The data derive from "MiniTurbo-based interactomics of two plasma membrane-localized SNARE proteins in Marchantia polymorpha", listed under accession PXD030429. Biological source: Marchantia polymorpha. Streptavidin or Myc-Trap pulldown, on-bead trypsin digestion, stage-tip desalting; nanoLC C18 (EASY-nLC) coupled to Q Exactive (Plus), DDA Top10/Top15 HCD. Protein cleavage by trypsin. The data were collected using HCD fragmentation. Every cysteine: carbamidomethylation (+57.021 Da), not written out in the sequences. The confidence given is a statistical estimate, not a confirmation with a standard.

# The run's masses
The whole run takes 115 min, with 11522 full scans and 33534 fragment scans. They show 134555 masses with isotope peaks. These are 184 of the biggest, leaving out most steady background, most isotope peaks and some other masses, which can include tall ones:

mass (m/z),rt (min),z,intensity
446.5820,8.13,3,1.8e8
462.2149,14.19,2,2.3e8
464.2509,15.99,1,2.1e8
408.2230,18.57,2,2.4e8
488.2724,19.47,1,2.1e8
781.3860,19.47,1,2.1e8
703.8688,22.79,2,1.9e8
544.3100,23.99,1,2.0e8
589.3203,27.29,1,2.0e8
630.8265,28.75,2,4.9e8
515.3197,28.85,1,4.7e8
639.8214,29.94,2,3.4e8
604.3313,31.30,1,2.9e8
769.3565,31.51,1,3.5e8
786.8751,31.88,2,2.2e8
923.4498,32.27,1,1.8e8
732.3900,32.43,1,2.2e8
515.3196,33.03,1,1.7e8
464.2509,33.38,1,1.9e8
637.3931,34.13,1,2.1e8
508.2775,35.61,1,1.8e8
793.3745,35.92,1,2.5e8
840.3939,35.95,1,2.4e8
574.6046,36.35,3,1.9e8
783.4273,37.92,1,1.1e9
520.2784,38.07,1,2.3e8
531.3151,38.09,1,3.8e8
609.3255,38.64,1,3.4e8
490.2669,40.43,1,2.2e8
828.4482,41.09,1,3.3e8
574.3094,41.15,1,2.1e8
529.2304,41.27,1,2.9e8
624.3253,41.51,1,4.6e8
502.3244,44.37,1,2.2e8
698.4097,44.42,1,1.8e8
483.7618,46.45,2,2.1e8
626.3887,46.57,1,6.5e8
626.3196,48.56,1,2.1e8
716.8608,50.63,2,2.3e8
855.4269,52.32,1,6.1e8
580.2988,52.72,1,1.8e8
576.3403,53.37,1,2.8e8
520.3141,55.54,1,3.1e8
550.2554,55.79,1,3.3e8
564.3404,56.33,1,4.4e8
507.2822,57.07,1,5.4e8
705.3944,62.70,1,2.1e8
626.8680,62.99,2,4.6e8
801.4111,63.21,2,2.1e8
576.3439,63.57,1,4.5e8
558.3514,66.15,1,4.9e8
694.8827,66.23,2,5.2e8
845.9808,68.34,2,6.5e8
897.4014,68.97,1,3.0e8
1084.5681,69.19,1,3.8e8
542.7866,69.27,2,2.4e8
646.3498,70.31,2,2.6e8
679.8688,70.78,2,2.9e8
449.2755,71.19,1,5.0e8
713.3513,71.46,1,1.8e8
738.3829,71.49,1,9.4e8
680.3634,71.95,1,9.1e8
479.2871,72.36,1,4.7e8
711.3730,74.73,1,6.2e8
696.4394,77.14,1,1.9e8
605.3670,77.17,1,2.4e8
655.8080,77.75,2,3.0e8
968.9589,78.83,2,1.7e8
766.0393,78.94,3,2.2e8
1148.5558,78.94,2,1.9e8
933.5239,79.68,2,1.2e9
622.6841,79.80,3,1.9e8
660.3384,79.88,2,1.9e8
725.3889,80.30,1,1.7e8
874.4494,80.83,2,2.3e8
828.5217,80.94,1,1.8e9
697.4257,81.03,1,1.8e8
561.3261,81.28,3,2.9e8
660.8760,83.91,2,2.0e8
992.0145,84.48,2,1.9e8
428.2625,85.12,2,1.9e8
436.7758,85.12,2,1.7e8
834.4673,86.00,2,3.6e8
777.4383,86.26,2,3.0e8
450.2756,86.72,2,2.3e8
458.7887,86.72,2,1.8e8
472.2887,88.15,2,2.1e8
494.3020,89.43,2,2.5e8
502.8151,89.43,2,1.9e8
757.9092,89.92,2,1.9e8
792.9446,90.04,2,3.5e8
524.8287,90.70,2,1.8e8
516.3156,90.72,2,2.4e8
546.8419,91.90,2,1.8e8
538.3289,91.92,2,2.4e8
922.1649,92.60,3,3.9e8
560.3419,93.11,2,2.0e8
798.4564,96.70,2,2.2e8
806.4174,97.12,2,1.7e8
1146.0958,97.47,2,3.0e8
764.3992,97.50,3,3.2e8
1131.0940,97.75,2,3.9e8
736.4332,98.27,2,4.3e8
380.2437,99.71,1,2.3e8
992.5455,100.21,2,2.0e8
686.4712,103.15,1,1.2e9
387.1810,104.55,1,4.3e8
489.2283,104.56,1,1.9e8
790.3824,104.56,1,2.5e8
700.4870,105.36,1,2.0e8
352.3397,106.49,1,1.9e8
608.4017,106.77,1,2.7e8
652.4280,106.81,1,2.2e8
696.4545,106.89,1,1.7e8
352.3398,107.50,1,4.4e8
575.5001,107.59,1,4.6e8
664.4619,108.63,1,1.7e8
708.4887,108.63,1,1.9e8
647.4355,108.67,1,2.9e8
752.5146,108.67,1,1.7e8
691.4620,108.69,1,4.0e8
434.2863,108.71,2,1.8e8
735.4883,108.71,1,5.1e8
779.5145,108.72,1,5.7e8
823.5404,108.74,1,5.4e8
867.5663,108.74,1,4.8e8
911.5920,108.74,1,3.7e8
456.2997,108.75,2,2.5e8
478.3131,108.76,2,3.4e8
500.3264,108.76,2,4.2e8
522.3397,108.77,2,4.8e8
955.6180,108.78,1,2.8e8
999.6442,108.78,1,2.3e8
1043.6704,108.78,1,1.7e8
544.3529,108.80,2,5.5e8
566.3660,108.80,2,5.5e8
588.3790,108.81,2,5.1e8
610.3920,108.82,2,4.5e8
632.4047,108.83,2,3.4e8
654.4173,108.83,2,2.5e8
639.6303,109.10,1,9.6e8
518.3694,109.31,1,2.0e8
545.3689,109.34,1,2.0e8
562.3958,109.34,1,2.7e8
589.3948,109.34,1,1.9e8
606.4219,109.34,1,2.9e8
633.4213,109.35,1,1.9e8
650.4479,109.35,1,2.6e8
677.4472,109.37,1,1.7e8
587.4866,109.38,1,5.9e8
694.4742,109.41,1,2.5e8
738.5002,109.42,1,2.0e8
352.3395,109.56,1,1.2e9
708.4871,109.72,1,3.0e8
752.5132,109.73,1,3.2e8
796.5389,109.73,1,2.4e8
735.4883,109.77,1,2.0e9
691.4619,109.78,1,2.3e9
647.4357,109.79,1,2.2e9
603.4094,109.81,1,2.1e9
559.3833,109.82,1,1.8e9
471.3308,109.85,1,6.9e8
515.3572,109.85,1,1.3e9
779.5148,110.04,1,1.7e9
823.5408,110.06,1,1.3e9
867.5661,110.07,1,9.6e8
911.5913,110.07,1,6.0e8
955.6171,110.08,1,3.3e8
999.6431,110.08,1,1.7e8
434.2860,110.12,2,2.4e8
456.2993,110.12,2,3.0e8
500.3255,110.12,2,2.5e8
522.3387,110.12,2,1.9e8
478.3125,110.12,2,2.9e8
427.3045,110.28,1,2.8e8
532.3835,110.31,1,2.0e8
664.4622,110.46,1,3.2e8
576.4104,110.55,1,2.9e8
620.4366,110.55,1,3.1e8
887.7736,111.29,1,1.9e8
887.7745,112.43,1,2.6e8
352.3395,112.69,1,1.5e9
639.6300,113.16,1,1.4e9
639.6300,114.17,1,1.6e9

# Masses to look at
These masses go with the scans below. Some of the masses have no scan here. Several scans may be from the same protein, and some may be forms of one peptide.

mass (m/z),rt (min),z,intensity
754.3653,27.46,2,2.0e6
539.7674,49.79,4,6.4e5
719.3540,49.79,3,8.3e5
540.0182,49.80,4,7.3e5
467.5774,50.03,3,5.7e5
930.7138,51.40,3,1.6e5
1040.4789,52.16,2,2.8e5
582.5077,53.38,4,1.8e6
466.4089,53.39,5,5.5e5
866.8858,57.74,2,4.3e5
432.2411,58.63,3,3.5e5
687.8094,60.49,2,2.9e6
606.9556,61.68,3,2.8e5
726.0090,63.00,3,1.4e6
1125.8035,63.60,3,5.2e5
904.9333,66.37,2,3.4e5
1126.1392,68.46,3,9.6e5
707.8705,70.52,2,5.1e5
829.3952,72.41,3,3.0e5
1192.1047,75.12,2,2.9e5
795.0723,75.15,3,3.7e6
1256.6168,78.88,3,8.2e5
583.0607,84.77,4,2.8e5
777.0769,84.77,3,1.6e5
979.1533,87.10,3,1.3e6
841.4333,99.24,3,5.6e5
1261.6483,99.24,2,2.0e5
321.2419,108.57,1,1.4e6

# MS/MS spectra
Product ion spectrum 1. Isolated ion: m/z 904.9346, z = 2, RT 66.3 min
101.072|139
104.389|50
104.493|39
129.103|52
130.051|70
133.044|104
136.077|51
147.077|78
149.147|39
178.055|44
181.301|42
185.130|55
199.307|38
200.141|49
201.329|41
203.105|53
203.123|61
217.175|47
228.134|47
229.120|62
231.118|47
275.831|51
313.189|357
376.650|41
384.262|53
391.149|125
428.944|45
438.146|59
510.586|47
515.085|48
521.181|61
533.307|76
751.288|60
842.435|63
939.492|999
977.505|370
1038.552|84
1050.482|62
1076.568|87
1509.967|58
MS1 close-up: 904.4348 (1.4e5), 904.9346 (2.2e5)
ID: MVCYNTVPPPDALSSR at M+2
Confidence in the match: probable
Runners-up: none in contention
Fragment annotation:
y9 939.49
b3 391.15
imm. C(cam) 133.04
y10 1038.55
y5 533.31
y8 842.44
a2 203.12
b6-H2O 751.29
internal-CYN 438.15
imm. Y 136.08
b2 231.12

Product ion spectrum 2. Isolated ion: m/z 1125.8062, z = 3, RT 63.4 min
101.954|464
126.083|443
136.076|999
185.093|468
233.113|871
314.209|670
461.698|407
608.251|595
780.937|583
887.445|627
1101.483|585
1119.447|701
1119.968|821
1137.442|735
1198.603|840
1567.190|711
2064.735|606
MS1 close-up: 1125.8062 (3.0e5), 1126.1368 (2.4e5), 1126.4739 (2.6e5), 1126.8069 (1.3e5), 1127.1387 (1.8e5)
ID: MYQGGAGGAEGSAPSYSGGDDDM(ox)PSGAGPKIEEVD
Confidence in the match: uncertain
Runners-up: none in contention
Fragment annotation:
imm. Y 136.08
y2 233.11
y12 1198.60
y22^2 1119.97
b13 1137.44
b13-H2O 1119.45
b6 608.25
internal-PS 185.09

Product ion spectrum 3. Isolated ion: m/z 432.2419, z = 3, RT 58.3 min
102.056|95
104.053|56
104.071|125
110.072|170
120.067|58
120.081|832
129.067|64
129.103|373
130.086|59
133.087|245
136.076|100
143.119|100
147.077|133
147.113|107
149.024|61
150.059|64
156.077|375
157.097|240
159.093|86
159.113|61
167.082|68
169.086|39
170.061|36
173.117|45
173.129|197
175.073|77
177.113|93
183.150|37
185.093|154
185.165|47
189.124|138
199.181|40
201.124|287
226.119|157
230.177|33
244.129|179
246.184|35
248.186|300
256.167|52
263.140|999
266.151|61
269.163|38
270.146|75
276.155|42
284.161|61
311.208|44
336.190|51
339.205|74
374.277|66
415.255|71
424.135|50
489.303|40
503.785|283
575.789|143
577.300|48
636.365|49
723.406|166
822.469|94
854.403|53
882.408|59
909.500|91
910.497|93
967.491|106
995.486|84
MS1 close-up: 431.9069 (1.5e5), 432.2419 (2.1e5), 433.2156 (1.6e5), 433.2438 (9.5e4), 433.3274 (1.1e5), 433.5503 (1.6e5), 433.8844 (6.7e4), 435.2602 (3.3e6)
ID: SSLPSVSFDKVK at M+1
Confidence in the match: secure
Runners-up: none in contention
Fragment annotation:
imm. F 120.08
y1-H2O 129.10
y9^2 503.79
y6 723.41
a2 147.08
y1 147.11
y7 822.47
y8 iso1 910.50
y8 909.50
b2 175.07
b3-H2O 270.15
y3 374.28
internal-PSV-H2O 266.15
internal-PSV 284.16
y1-NH3 130.09
y9^3 336.19
y5 636.37
y4 489.30
y2 246.18

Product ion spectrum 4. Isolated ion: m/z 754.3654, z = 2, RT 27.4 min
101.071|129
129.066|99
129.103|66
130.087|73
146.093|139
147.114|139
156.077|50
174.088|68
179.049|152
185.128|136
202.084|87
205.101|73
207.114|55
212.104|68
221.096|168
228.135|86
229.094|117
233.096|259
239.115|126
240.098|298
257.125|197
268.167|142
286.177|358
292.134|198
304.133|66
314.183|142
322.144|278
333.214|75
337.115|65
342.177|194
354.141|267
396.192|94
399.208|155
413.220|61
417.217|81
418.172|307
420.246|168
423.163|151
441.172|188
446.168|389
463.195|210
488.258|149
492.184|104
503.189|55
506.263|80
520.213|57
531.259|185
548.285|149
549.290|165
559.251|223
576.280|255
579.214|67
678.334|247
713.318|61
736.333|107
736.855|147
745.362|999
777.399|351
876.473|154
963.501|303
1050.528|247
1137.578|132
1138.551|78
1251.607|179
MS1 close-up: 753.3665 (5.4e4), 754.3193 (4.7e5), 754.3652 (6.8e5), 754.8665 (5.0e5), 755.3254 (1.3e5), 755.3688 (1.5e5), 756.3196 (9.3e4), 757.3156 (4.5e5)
ID: QQNSSSVVEESSVK
Confidence in the match: secure
Runners-up: none in contention
Fragment annotation:
precursor-H2O^2 745.36
internal-SVV 286.18
y7 777.40
y9 963.50
b2-NH3 240.10
b3-NH3 354.14
y6 678.33
y10 1050.53
b2 257.13
b4-NH3 441.17
y12 1251.61
y4 420.25
y5 549.29
y8 876.47
internal-SVV-H2O 268.17
y1 147.11
y11 1137.58
a1 101.07
b2-H2O 239.12
internal-NS 202.08
y3 333.21
y1-NH3 130.09
internal-NS-CO 174.09
y1-H2O 129.10
b7-H2O 713.32

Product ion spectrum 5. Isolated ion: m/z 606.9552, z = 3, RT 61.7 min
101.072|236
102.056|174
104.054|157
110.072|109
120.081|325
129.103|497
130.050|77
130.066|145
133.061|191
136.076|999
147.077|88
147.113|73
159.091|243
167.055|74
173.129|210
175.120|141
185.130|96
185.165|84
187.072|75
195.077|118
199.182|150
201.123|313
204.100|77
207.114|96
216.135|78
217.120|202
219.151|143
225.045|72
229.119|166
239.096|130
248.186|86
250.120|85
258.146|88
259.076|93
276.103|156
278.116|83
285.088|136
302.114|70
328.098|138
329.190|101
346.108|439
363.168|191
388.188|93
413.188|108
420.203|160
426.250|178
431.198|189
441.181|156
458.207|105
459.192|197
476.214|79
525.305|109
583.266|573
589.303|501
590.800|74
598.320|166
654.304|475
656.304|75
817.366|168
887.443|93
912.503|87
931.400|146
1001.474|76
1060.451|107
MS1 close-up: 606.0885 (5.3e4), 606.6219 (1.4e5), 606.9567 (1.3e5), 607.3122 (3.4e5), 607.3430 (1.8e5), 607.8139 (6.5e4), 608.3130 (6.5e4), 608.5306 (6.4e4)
ID: IDSKNSLENYAYNMR at M+1
Confidence in the match: secure
Runners-up: none in contention
Fragment annotation:
imm. Y 136.08
y4 583.27
y5 654.30
a2 201.12
imm. E 102.06
y6 817.37
b2 229.12
y3 420.20
imm. M 104.05
y7 931.40
y1 175.12
y8 1060.45
b8 887.44
b9 1001.47

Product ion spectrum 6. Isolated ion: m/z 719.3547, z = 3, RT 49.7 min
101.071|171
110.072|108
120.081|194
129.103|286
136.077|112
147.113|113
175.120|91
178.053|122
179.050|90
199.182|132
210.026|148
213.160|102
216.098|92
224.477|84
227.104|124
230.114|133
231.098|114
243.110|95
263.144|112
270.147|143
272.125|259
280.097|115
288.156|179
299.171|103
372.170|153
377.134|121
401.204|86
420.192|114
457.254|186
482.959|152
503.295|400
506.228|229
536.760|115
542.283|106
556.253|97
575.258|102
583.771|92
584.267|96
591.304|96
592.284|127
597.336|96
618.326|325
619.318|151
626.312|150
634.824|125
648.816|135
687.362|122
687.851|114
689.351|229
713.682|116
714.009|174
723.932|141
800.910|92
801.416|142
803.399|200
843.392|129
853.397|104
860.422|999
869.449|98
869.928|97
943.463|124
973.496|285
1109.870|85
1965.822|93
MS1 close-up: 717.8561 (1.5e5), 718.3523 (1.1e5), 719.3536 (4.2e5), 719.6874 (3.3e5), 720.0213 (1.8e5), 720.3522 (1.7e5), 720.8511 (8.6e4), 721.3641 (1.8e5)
ID: DGVFHGKAENQLGNADGASLR
Confidence in the match: secure
Runners-up: none in contention
Fragment annotation:
y9 860.42
y5 503.30
y6 618.33
y10 973.50
b3 272.13
y7 689.35
y8 803.40
imm. F 120.08
imm. Q 101.07
y16^2 iso1 801.42
b12^2 648.82
y9-NH3 843.39
b11^2 592.28
precursor-NH3^3 713.68
imm. H 110.07
y11-H2O^2 542.28
internal-QLG 299.17
y17^2 869.45
b5 556.25
b11-NH3^2 iso1 584.27
internal-NQ 243.11
internal-GAS 216.10
b11-NH3^2 583.77
y16^2 800.91
y1 175.12

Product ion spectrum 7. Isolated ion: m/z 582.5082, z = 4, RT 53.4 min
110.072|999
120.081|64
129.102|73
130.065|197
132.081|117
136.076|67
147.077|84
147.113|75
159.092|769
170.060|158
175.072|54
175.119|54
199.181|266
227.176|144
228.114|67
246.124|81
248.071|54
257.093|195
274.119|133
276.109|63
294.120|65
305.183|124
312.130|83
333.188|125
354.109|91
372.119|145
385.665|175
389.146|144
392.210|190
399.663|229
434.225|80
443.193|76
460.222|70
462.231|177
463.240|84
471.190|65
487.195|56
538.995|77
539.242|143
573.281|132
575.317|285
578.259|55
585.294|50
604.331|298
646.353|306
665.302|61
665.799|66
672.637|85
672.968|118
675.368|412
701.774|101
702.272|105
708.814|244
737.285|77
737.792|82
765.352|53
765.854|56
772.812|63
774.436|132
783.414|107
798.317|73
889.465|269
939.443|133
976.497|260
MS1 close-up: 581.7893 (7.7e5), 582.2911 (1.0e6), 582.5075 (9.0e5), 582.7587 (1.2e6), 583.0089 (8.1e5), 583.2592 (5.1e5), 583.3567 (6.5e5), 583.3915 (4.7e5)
ID: SSHFSDHLSCEDAAHAIETGR
Confidence in the match: secure
Runners-up: none in contention
Fragment annotation:
imm. H 110.07
y6 646.35
y5 575.32
y13^2 708.81
b7^2 399.66
y7^2 392.21
y4 462.23
y19^4 iso1 539.24
y3 333.19
y18^3 iso1 672.97
y7 783.41
b12^2 iso1 702.27
b12^2 701.77
y18^3 672.64
a2 147.08
b3 312.13
b13^2 iso1 737.79
b13^2 737.29
y19^4 539.00
b7 798.32
y12^2 iso1 665.80
b3-H2O 294.12
imm. F 120.08
b14^2 772.81
y12^2 665.30
internal-HFSD 487.20
y14^2 iso1 765.85
y1 175.12
b2 175.07
y14^2 765.35
Probable co-eluting peptide: WSDVAGLESAK/2 at m/z 581.79, with y1 147.11, b2 274.12, y3 305.18, b3 389.15, y4 434.23, y6 604.33, y7 675.37, y8 774.44, y9 889.47, y10 976.50

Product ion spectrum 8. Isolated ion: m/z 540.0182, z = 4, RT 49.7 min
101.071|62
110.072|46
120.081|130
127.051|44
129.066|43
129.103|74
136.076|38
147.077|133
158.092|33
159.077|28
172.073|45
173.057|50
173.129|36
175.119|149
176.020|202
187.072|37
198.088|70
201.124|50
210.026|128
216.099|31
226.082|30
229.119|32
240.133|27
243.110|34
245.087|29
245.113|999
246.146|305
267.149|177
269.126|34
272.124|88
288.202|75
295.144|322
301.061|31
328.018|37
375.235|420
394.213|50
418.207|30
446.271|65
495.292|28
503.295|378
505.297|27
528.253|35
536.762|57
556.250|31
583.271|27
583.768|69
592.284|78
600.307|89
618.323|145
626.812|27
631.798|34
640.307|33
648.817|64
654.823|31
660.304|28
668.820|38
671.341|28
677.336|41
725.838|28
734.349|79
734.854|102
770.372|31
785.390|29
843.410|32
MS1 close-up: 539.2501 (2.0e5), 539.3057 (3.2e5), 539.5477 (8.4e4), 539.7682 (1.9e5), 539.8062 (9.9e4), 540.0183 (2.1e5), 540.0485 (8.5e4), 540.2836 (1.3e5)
ID: DGVFHGKAENQLGNADGASLR at M+1
Confidence in the match: secure
Runners-up: none in contention
Fragment annotation:
y3 375.24
y5 503.30
y1 175.12
y6 618.32
imm. F 120.08
b14^2 iso1 734.85
y6-H2O 600.31
b3 272.12
b14^2 734.35
b11^2 592.28
y2 288.20
internal-GAS-H2O 198.09
b11-NH3^2 583.77
y4 446.27
b12^2 648.82
imm. Q 101.07
b2 173.06
imm. H 110.07
b13^2 677.34
b13-NH3^2 668.82
b10^2 528.25
internal-GNA 243.11
b12-NH3^2 640.31
y1-NH3 158.09
y9-NH3 843.41
internal-GAS 216.10
b5 556.25
y8-H2O 785.39
b14-NH3^2 725.84
y7-H2O 671.34
b11-H2O^2 583.27

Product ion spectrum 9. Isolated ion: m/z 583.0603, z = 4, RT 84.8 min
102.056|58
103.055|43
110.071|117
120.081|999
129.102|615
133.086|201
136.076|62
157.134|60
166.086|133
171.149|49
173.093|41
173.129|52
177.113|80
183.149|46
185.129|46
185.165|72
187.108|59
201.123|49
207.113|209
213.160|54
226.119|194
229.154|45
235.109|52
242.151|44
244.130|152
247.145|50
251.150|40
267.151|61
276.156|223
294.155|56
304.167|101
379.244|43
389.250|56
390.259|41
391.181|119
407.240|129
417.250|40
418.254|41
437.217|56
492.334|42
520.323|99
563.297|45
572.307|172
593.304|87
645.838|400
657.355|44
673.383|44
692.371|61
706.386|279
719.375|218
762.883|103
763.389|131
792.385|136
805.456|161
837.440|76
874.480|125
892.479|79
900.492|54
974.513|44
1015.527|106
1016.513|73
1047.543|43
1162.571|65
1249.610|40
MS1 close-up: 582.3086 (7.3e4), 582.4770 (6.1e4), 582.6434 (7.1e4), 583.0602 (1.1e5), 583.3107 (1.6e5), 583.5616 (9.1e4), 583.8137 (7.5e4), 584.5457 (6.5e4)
ID: IGVHIADVSFFVRPDTALDKE
Confidence in the match: probable
Runners-up: none in contention
Fragment annotation:
imm. F 120.08
y11^2 645.84
b7 706.39
y2 276.16
y12^2 719.38
internal-SF-CO 207.11
y10^2 572.31
b8 805.46
internal-DK 244.13
y13^2 iso1 763.39
b4 407.24
b9-H2O 874.48
y3 391.18
imm. H 110.07
y13^2 762.88
b5 520.32
b9 892.48
internal-IA-CO 157.13
internal-VS 187.11
imm. E 102.06
internal-GVH 294.16
internal-SF 235.11
internal-FV 247.15
internal-IA 185.13
y10-H2O^2 563.30
a4 379.24
internal-TA 173.09
internal-HI 251.15

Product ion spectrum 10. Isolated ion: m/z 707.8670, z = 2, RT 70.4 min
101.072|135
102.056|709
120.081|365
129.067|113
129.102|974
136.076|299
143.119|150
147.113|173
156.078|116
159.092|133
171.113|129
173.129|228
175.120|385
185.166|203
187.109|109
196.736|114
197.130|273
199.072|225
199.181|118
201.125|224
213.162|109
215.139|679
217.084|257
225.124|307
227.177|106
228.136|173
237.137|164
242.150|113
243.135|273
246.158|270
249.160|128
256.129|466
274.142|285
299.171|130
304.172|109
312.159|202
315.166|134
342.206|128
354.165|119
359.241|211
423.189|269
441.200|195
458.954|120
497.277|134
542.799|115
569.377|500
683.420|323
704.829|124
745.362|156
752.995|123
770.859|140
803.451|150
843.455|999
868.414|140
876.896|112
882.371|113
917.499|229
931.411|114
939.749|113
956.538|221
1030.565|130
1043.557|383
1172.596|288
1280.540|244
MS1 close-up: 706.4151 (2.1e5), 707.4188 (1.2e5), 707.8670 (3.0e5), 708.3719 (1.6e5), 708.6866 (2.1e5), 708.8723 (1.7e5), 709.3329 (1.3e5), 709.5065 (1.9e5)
ID: ELESICNPIIAR
Confidence in the match: probable
Runners-up: none in contention
Fragment annotation:
y7 843.46
a1 102.06
a2 215.14
y5 569.38
y1 175.12
y9 1043.56
y6 683.42
b2-H2O 225.12
y10 1172.60
b2 243.14
y2 246.16
y8 956.54
y3 359.24
b4-H2O 441.20
b3-H2O 354.17

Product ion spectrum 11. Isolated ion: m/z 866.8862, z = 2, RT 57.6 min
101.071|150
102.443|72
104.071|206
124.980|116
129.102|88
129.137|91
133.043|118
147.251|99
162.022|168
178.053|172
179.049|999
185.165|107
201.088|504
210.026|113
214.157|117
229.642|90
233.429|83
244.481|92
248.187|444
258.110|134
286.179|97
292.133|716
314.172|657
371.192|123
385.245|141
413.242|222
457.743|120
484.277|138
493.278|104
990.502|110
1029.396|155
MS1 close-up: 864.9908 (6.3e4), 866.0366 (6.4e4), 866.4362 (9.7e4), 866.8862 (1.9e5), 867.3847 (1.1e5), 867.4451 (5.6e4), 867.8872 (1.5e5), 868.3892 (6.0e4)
ID: AEIVAGPENSCGGAQIC
Confidence in the match: probable
Runners-up: none in contention
Fragment annotation:
y1 179.05
y2 292.13
b3 314.17
b2 201.09
b4 413.24
imm. Q 101.07
a4 385.25
b5 484.28
imm. C(cam) 133.04
a3 286.18

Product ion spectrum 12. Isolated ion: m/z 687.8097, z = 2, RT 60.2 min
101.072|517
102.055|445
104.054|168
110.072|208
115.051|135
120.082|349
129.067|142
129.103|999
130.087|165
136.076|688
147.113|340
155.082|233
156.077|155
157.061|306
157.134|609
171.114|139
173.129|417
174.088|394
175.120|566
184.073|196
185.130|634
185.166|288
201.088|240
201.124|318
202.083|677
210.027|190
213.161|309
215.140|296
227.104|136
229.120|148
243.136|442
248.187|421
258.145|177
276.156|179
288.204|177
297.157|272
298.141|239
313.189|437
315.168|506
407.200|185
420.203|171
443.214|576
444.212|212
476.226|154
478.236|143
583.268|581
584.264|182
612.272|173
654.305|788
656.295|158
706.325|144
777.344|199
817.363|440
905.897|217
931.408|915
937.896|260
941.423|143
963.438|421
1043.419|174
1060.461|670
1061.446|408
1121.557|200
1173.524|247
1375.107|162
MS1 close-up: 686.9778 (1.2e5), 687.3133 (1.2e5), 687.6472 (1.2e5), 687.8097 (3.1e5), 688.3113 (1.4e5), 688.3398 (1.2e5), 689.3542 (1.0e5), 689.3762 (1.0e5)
ID: NSLENYAYNMR
Confidence in the match: secure
Runners-up: none in contention
Fragment annotation:
y7 931.41
y5 654.31
imm. Y 136.08
b2 202.08
y8 1060.46
y4 583.27
y1 175.12
b3 315.17
imm. E 102.06
y6 817.36
a2 174.09
b3-H2O 297.16
b3-NH3 298.14
b4 444.21
b2-H2O 184.07
y8-NH3 1043.42
y3 420.20
imm. M 104.05

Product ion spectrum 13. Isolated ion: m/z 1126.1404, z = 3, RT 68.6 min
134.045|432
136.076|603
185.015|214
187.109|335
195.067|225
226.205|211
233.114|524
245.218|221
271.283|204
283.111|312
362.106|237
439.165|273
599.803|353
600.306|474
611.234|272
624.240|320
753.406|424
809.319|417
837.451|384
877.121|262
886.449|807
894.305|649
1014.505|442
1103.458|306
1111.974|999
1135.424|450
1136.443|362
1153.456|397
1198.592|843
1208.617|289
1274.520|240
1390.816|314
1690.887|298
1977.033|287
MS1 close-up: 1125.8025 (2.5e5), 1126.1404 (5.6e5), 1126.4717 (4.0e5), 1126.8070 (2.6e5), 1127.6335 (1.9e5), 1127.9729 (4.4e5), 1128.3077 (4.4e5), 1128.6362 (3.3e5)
ID: M(ox)YQGGAGGAEGSAPSYSGGDDDMPSGAGPKIEEVD at M+1
Confidence in the match: probable
Runners-up: none in contention
Fragment annotation:
y22^2 1111.97
y12 1198.59
y8 886.45
imm. Y 136.08
y2 233.11
y12^2 iso1 600.31
y10 1014.51
y1 134.05
b9 809.32
b13 1153.46
b13-NH3 1136.44
y12^2 599.80
b6 624.24
a2 283.11
y22-NH3^2 1103.46
b3 439.17

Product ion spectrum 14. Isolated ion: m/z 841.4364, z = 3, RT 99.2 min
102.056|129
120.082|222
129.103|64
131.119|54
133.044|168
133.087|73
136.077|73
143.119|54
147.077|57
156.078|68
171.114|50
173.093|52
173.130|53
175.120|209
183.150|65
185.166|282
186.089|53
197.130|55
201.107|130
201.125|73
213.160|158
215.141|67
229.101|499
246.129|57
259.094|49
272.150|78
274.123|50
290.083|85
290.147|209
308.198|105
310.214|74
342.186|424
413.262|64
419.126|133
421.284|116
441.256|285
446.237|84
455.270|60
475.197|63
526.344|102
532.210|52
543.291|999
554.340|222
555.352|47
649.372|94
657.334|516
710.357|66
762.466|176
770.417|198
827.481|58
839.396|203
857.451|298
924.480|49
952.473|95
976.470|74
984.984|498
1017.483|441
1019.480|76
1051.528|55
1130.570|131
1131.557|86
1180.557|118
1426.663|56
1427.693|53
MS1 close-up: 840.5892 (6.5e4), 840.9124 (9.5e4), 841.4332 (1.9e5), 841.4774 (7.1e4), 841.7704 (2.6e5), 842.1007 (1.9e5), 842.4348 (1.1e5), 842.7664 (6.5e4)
ID: VLPMLPPLLCEELCSLNPGVDR
Confidence in the match: secure
Runners-up: none in contention
Fragment annotation:
y5 543.29
y6 657.33
internal-PM 229.10
y17^2 984.98
y9 1017.48
internal-LPM 342.19
y8 857.45
b4 441.26
a2 185.17
b5 554.34
y1 175.12
y2 290.15
y7 770.42
imm. C(cam) 133.04
b2 213.16
internal-CEE 419.13
y10 1130.57
internal-PM-CO 201.11
imm. E 102.06
internal-LPPL 421.28
internal-LPP 308.20
a5 526.34
internal-CE 290.08
y4 446.24
y5^2 272.15
y17-NH3^2 976.47
b3 310.21
internal-SL 201.13
internal-PPLLCE 710.36
a4 413.26
internal-CSLN 475.20
internal-LPML 455.27
internal-LC-CO 246.13
internal-SL-CO 173.13
internal-LCEE 532.21
internal-LC 274.12
internal-EE 259.09

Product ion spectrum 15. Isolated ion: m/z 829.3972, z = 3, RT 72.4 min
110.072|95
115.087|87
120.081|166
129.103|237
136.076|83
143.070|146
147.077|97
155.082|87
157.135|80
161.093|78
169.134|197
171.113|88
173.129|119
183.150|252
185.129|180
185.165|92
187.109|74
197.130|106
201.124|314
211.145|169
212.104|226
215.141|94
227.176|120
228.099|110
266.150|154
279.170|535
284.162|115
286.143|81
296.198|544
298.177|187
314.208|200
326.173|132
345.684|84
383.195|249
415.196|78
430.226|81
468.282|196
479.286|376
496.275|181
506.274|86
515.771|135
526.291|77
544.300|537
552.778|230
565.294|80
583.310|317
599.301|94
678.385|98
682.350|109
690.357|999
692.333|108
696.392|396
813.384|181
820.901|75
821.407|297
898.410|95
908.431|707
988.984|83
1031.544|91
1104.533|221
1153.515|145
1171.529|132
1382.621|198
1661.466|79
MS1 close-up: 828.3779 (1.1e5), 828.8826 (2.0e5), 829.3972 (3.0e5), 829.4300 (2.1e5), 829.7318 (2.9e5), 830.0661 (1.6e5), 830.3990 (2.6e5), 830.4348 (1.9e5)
ID: LAVSSSHMPSSSPNPVSMPSPSFR
Confidence in the match: probable
Runners-up: none in contention
Fragment annotation:
y6 690.36
y8 908.43
y7 821.41
y10^2 552.78
y10 1104.53
b14 1382.62
b8 813.38
b2 185.13
imm. F 120.08
internal-PVS-H2O 266.15
b12-H2O 1153.52
b12 1171.53
internal-PVS 284.16
b7 682.35
imm. H 110.07
y4 506.27
y6^2 345.68
a2 157.14

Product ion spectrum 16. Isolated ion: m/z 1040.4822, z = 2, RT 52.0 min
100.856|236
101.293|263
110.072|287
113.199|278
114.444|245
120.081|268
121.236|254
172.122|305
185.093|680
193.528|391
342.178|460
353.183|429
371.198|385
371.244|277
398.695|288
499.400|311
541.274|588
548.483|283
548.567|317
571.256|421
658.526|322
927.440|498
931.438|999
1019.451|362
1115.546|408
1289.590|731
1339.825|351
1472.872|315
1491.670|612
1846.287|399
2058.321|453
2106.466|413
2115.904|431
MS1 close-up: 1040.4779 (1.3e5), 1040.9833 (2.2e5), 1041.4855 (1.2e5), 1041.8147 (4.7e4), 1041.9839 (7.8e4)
ID: MSPSSVTTSSSTGSLEAQHVS
Confidence in the match: probable
Runners-up: none in contention
Fragment annotation:
y19^2 931.44
y13 1289.59
y15 1491.67
y5 541.27
y9 927.44
y3 342.18
b6-H2O 571.26
y11 1115.55
imm. H 110.07

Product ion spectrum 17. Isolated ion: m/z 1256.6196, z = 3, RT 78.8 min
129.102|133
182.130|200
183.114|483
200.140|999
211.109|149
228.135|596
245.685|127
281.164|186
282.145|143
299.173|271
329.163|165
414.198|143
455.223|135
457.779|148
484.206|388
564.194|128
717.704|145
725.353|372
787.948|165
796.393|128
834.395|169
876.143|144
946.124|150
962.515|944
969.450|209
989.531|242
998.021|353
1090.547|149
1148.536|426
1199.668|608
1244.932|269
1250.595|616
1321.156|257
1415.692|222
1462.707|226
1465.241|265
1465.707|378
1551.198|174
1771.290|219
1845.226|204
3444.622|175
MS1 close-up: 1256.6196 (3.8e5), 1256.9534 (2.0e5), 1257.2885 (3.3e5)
ID: QVADSSSYTSTSASEASLAPGKGDGNVPIGQLSQELSK at M+1
Confidence in the match: uncertain
Runners-up: none in contention
Fragment annotation:
a2 200.14
y19^2 962.52
y11 1199.67
b2 228.14
b5-NH3 484.21
b3 299.17
y30^2 1465.24
y9 989.53
b3-H2O 281.16
b2-NH3 211.11
b4 414.20
b3-NH3 282.15
internal-PGKGD 455.22
y1-H2O 129.10

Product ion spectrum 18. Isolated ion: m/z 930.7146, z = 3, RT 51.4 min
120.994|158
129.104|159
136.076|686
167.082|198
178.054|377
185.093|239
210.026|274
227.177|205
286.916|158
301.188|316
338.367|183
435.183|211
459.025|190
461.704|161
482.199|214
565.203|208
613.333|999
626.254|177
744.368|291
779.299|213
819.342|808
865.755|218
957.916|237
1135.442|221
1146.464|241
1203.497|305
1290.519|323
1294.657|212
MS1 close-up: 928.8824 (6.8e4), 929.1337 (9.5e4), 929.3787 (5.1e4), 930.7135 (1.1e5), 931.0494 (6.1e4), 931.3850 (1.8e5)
ID: M(ox)YQGGAGGAEGSAPSYSGGDDDMPSGAGPK
Confidence in the match: uncertain
Runners-up: none in contention
Fragment annotation:
y7 613.33
y17^2 819.34
imm. Y 136.08
y14 1290.52
y3 301.19
y13 1203.50
y8 744.37
y12 1146.46
internal-PS 185.09
b13-H2O 1135.44
internal-PS-H2O 167.08
y1-H2O 129.10

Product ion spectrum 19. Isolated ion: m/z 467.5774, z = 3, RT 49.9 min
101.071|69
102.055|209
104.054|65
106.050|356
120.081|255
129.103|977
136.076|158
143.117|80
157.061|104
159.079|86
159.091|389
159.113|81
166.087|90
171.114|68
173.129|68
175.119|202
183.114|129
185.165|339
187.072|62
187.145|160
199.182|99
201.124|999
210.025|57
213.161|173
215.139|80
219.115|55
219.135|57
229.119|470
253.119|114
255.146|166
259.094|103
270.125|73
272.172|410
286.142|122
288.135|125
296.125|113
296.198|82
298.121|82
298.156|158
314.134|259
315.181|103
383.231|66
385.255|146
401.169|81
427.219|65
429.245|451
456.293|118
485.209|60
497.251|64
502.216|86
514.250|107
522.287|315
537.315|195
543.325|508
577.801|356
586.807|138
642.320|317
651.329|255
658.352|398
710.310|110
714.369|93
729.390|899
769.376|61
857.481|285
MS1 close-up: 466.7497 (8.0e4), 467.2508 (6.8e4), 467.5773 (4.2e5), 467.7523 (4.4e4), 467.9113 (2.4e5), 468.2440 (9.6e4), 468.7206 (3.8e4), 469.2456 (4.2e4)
ID: VEEWKADSALPR
Confidence in the match: secure
Runners-up: none in contention
Fragment annotation:
a2 201.12
y7 729.39
y5 543.33
b2 229.12
y8^2 429.25
y2 272.17
y6 658.35
imm. W 159.09
y10-H2O^2 577.80
y11-H2O^2 642.32
y9^2 522.29
y8 857.48
y11^2 651.33
imm. E 102.06
y1 175.12
y2-NH3 255.15
y3 385.26
y10^2 586.81
y4 456.29
internal-WK 315.18
internal-EE 259.09
internal-AD 187.07

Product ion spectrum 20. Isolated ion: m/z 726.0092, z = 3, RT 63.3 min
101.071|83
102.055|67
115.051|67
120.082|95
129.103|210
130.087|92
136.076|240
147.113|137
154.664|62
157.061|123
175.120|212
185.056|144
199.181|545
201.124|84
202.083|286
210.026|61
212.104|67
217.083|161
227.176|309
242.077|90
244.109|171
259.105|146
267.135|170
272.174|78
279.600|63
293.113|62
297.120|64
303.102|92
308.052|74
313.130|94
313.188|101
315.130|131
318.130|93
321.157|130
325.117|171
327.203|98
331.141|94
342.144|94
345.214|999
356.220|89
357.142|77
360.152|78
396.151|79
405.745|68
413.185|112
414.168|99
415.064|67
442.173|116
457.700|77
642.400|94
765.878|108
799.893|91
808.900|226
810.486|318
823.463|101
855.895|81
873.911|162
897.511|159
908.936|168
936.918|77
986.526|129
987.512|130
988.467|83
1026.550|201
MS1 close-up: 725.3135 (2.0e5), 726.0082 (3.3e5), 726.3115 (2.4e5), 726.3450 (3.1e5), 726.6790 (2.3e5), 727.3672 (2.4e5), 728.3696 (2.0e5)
ID: SNGTAESSNGDAVYHDLIPTK
Confidence in the match: probable
Runners-up: none in contention
Fragment annotation:
y3 345.21
b2 202.08
imm. Y 136.08
y15^2 808.90
y1-H2O 129.10
y17^2 908.94
b3 259.11
b2-NH3 185.06
y1 147.11
y8 986.53
b5-H2O 413.19
y7 823.46
b5-NH3 414.17
y3-H2O 327.20
b4-H2O 342.14
y1-NH3 130.09
y15-H2O^2 799.89
b3-NH3 242.08
b4 360.15
imm. E 102.06

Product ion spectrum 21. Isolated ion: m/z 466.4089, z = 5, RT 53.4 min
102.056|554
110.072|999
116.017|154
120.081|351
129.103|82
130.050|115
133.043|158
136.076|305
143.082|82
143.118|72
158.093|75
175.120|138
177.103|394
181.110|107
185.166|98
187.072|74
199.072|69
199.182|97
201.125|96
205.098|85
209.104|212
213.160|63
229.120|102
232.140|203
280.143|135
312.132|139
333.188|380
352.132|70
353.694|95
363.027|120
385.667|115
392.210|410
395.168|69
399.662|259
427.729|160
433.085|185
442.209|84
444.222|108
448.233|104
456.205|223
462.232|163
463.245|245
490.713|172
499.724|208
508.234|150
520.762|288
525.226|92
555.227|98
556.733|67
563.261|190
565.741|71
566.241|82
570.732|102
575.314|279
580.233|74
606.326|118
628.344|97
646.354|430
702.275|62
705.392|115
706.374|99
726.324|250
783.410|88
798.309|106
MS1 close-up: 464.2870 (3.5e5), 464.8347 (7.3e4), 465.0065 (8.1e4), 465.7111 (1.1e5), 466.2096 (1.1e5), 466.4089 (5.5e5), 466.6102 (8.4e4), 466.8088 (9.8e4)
ID: SSHFSDHLSCEDAAHAIETGR at M+1
Confidence in the match: secure
Runners-up: none in contention
Fragment annotation:
imm. H 110.07
imm. E 102.06
y6 646.35
y7^2 392.21
y3 333.19
imm. F 120.08
y10^2 520.76
y5 575.31
b7^2 399.66
y9^2 463.25
b8^2 456.21
internal-AH 209.10
b9^2 499.72
y2 232.14
b9-H2O^2 490.71
y4 462.23
y8^2 427.73
imm. C(cam) 133.04
b3 312.13
y1 175.12
internal-AAH 280.14
y4-H2O 444.22
internal-AH-CO 181.11
b7 798.31
b10-H2O^2 570.73
y6-H2O 628.34
internal-LS 201.13
y7 783.41
internal-AA 143.08
y1-NH3 158.09
internal-DA 187.07
internal-DAAH 395.17

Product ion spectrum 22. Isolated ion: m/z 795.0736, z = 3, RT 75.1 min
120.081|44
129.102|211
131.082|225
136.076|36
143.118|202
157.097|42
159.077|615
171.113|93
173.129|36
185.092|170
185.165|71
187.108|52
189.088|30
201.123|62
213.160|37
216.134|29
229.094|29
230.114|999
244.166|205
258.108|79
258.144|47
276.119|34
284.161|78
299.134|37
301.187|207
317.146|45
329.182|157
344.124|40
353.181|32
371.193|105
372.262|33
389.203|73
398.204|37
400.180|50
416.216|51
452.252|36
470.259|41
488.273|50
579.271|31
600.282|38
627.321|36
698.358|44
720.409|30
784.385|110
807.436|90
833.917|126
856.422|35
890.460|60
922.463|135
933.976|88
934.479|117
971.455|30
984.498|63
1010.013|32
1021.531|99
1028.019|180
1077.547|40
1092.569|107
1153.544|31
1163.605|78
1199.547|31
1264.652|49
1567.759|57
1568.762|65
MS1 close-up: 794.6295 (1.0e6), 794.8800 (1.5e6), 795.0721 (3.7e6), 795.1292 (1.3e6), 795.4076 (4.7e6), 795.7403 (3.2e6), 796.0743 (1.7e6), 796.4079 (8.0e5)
ID: SAAVSTSLVSDTTAAVDSGGFSKPK
Confidence in the match: secure
Runners-up: none in contention
Fragment annotation:
b3 230.11
b2 159.08
a2 131.08
y1-H2O 129.10
a4 301.19
y2 244.17
internal-AV-CO 143.12
y21^2 1028.02
b4 329.18
y9 922.46
y17^2 833.92
y19^2 iso1 934.48
y16^2 784.39
y11 1092.57
y10 1021.53
internal-AV 171.11
y8 807.44
y19^2 933.98
internal-STS-H2O 258.11
y12 1163.61
internal-STSL 389.20
internal-LV-CO 185.17
y16 iso1 1568.76
y20^2 984.50
internal-SL 201.12
y18^2 890.46
y16 1567.76
internal-VS 187.11
b5 416.22
y13 1264.65
internal-AVS 258.14
imm. F 120.08
y22^2 1077.55
internal-LV 213.16
b5-H2O 398.20
internal-SL-CO 173.13
internal-STS 276.12
y3 372.26
y7 720.41
internal-ST 189.09
internal-SK 216.13

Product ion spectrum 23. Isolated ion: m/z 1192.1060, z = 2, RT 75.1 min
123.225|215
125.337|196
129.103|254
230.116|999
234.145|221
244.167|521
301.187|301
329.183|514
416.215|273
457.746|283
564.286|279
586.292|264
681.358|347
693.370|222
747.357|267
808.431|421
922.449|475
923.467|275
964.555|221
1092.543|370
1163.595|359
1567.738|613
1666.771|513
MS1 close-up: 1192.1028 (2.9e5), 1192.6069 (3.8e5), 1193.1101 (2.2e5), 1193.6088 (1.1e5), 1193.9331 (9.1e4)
The same neutral mass as scan 22, at another charge and at about the same time. The peaks in common include that scan's b3, b4, b5, y2, y9, y12 and y16.
ID: SAAVSTSLVSDTTAAVDSGGFSKPK
Confidence in the match: probable
Runners-up: none in contention
Fragment annotation:
b3 230.12
y16 1567.74
y2 244.17
b4 329.18
y9 922.45
y12 1163.60
a4 301.19
b5 416.22
b7-H2O 586.29
y1-H2O 129.10

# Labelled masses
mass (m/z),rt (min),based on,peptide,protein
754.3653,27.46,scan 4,QQNSSSVVEESSVK,DIS3-like exonuclease 2 (A0AAF6BKK2)
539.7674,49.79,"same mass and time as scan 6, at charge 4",DGVFHGKAENQLGNADGASLR,DIS3-like exonuclease 2 (A0AAF6BKK2)
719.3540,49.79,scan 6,DGVFHGKAENQLGNADGASLR,DIS3-like exonuclease 2 (A0AAF6BKK2)
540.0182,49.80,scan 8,DGVFHGKAENQLGNADGASLR at M+1,DIS3-like exonuclease 2 (A0AAF6BKK2)
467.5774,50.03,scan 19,VEEWKADSALPR,DIS3-like exonuclease 2 (A0AAF6BKK2)
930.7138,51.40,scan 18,M(ox)YQGGAGGAEGSAPSYSGGDDDMPSGAGPK (uncertain),"Uncharacterized protein (A0A176VKF2), if the peptide is right"
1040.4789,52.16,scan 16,MSPSSVTTSSSTGSLEAQHVS,DIS3-like exonuclease 2 (A0AAF6BKK2)
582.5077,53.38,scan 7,SSHFSDHLSCEDAAHAIETGR,DIS3-like exonuclease 2 (A0AAF6BKK2)
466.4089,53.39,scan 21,SSHFSDHLSCEDAAHAIETGR at M+1,DIS3-like exonuclease 2 (A0AAF6BKK2)
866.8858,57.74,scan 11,AEIVAGPENSCGGAQIC,DIS3-like exonuclease 2 (A0AAF6BKK2)
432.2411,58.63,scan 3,SSLPSVSFDKVK at M+1,DIS3-like exonuclease 2 (A0AAF6BKK2)
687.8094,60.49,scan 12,NSLENYAYNMR,Uncharacterized protein (A0A176VKF2)
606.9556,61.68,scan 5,IDSKNSLENYAYNMR at M+1,Uncharacterized protein (A0A176VKF2)
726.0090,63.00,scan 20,SNGTAESSNGDAVYHDLIPTK,DIS3-like exonuclease 2 (A0AAF6BKK2)
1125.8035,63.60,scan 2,MYQGGAGGAEGSAPSYSGGDDDM(ox)PSGAGPKIEEVD (uncertain),"Uncharacterized protein (A0A176VKF2), if the peptide is right"
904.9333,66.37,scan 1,MVCYNTVPPPDALSSR at M+2,DIS3-like exonuclease 2 (A0AAF6BKK2)
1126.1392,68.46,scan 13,M(ox)YQGGAGGAEGSAPSYSGGDDDMPSGAGPKIEEVD at M+1,Uncharacterized protein (A0A176VKF2)
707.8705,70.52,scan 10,ELESICNPIIAR,Uncharacterized protein (A0A176VKF2)
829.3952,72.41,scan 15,LAVSSSHMPSSSPNPVSMPSPSFR,DIS3-like exonuclease 2 (A0AAF6BKK2)
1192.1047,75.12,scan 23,SAAVSTSLVSDTTAAVDSGGFSKPK,DIS3-like exonuclease 2 (A0AAF6BKK2)
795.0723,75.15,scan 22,SAAVSTSLVSDTTAAVDSGGFSKPK,DIS3-like exonuclease 2 (A0AAF6BKK2)
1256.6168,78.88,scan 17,QVADSSSYTSTSASEASLAPGKGDGNVPIGQLSQELSK at M+1 (uncertain),"DIS3-like exonuclease 2 (A0AAF6BKK2), if the peptide is right"
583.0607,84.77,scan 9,IGVHIADVSFFVRPDTALDKE,DIS3-like exonuclease 2 (A0AAF6BKK2)
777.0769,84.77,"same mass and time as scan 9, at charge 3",IGVHIADVSFFVRPDTALDKE,DIS3-like exonuclease 2 (A0AAF6BKK2)
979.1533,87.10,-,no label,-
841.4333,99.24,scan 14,VLPMLPPLLCEELCSLNPGVDR,DIS3-like exonuclease 2 (A0AAF6BKK2)
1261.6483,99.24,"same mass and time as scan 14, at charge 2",VLPMLPPLLCEELCSLNPGVDR,DIS3-like exonuclease 2 (A0AAF6BKK2)
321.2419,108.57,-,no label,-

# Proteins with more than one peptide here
- Scans 1, 3, 4, 6, 7, 8, 9, 11, 14, 15, 16, 19, 20, 21, 22 and 23: 13 peptides of DIS3-like exonuclease 2 (Mp_5g20950, A0AAF6BKK2). These scans cover residues 10-25, 61-72, 136-159, 174-194, 208-232, 277-297, 365-385, 448-461, 570-586, 704-715, 804-824, 838-859 and 1137-1157 of its 1400 residues. Scan 17 may belong here too.
- Scans 5, 10, 12 and 13: 4 peptides of Uncharacterized protein (AXG93_3506s1130, A0A176VKF2). These scans cover residues 542-556 and 604-650 of its 650 residues. Scans 2 and 18 may belong here too.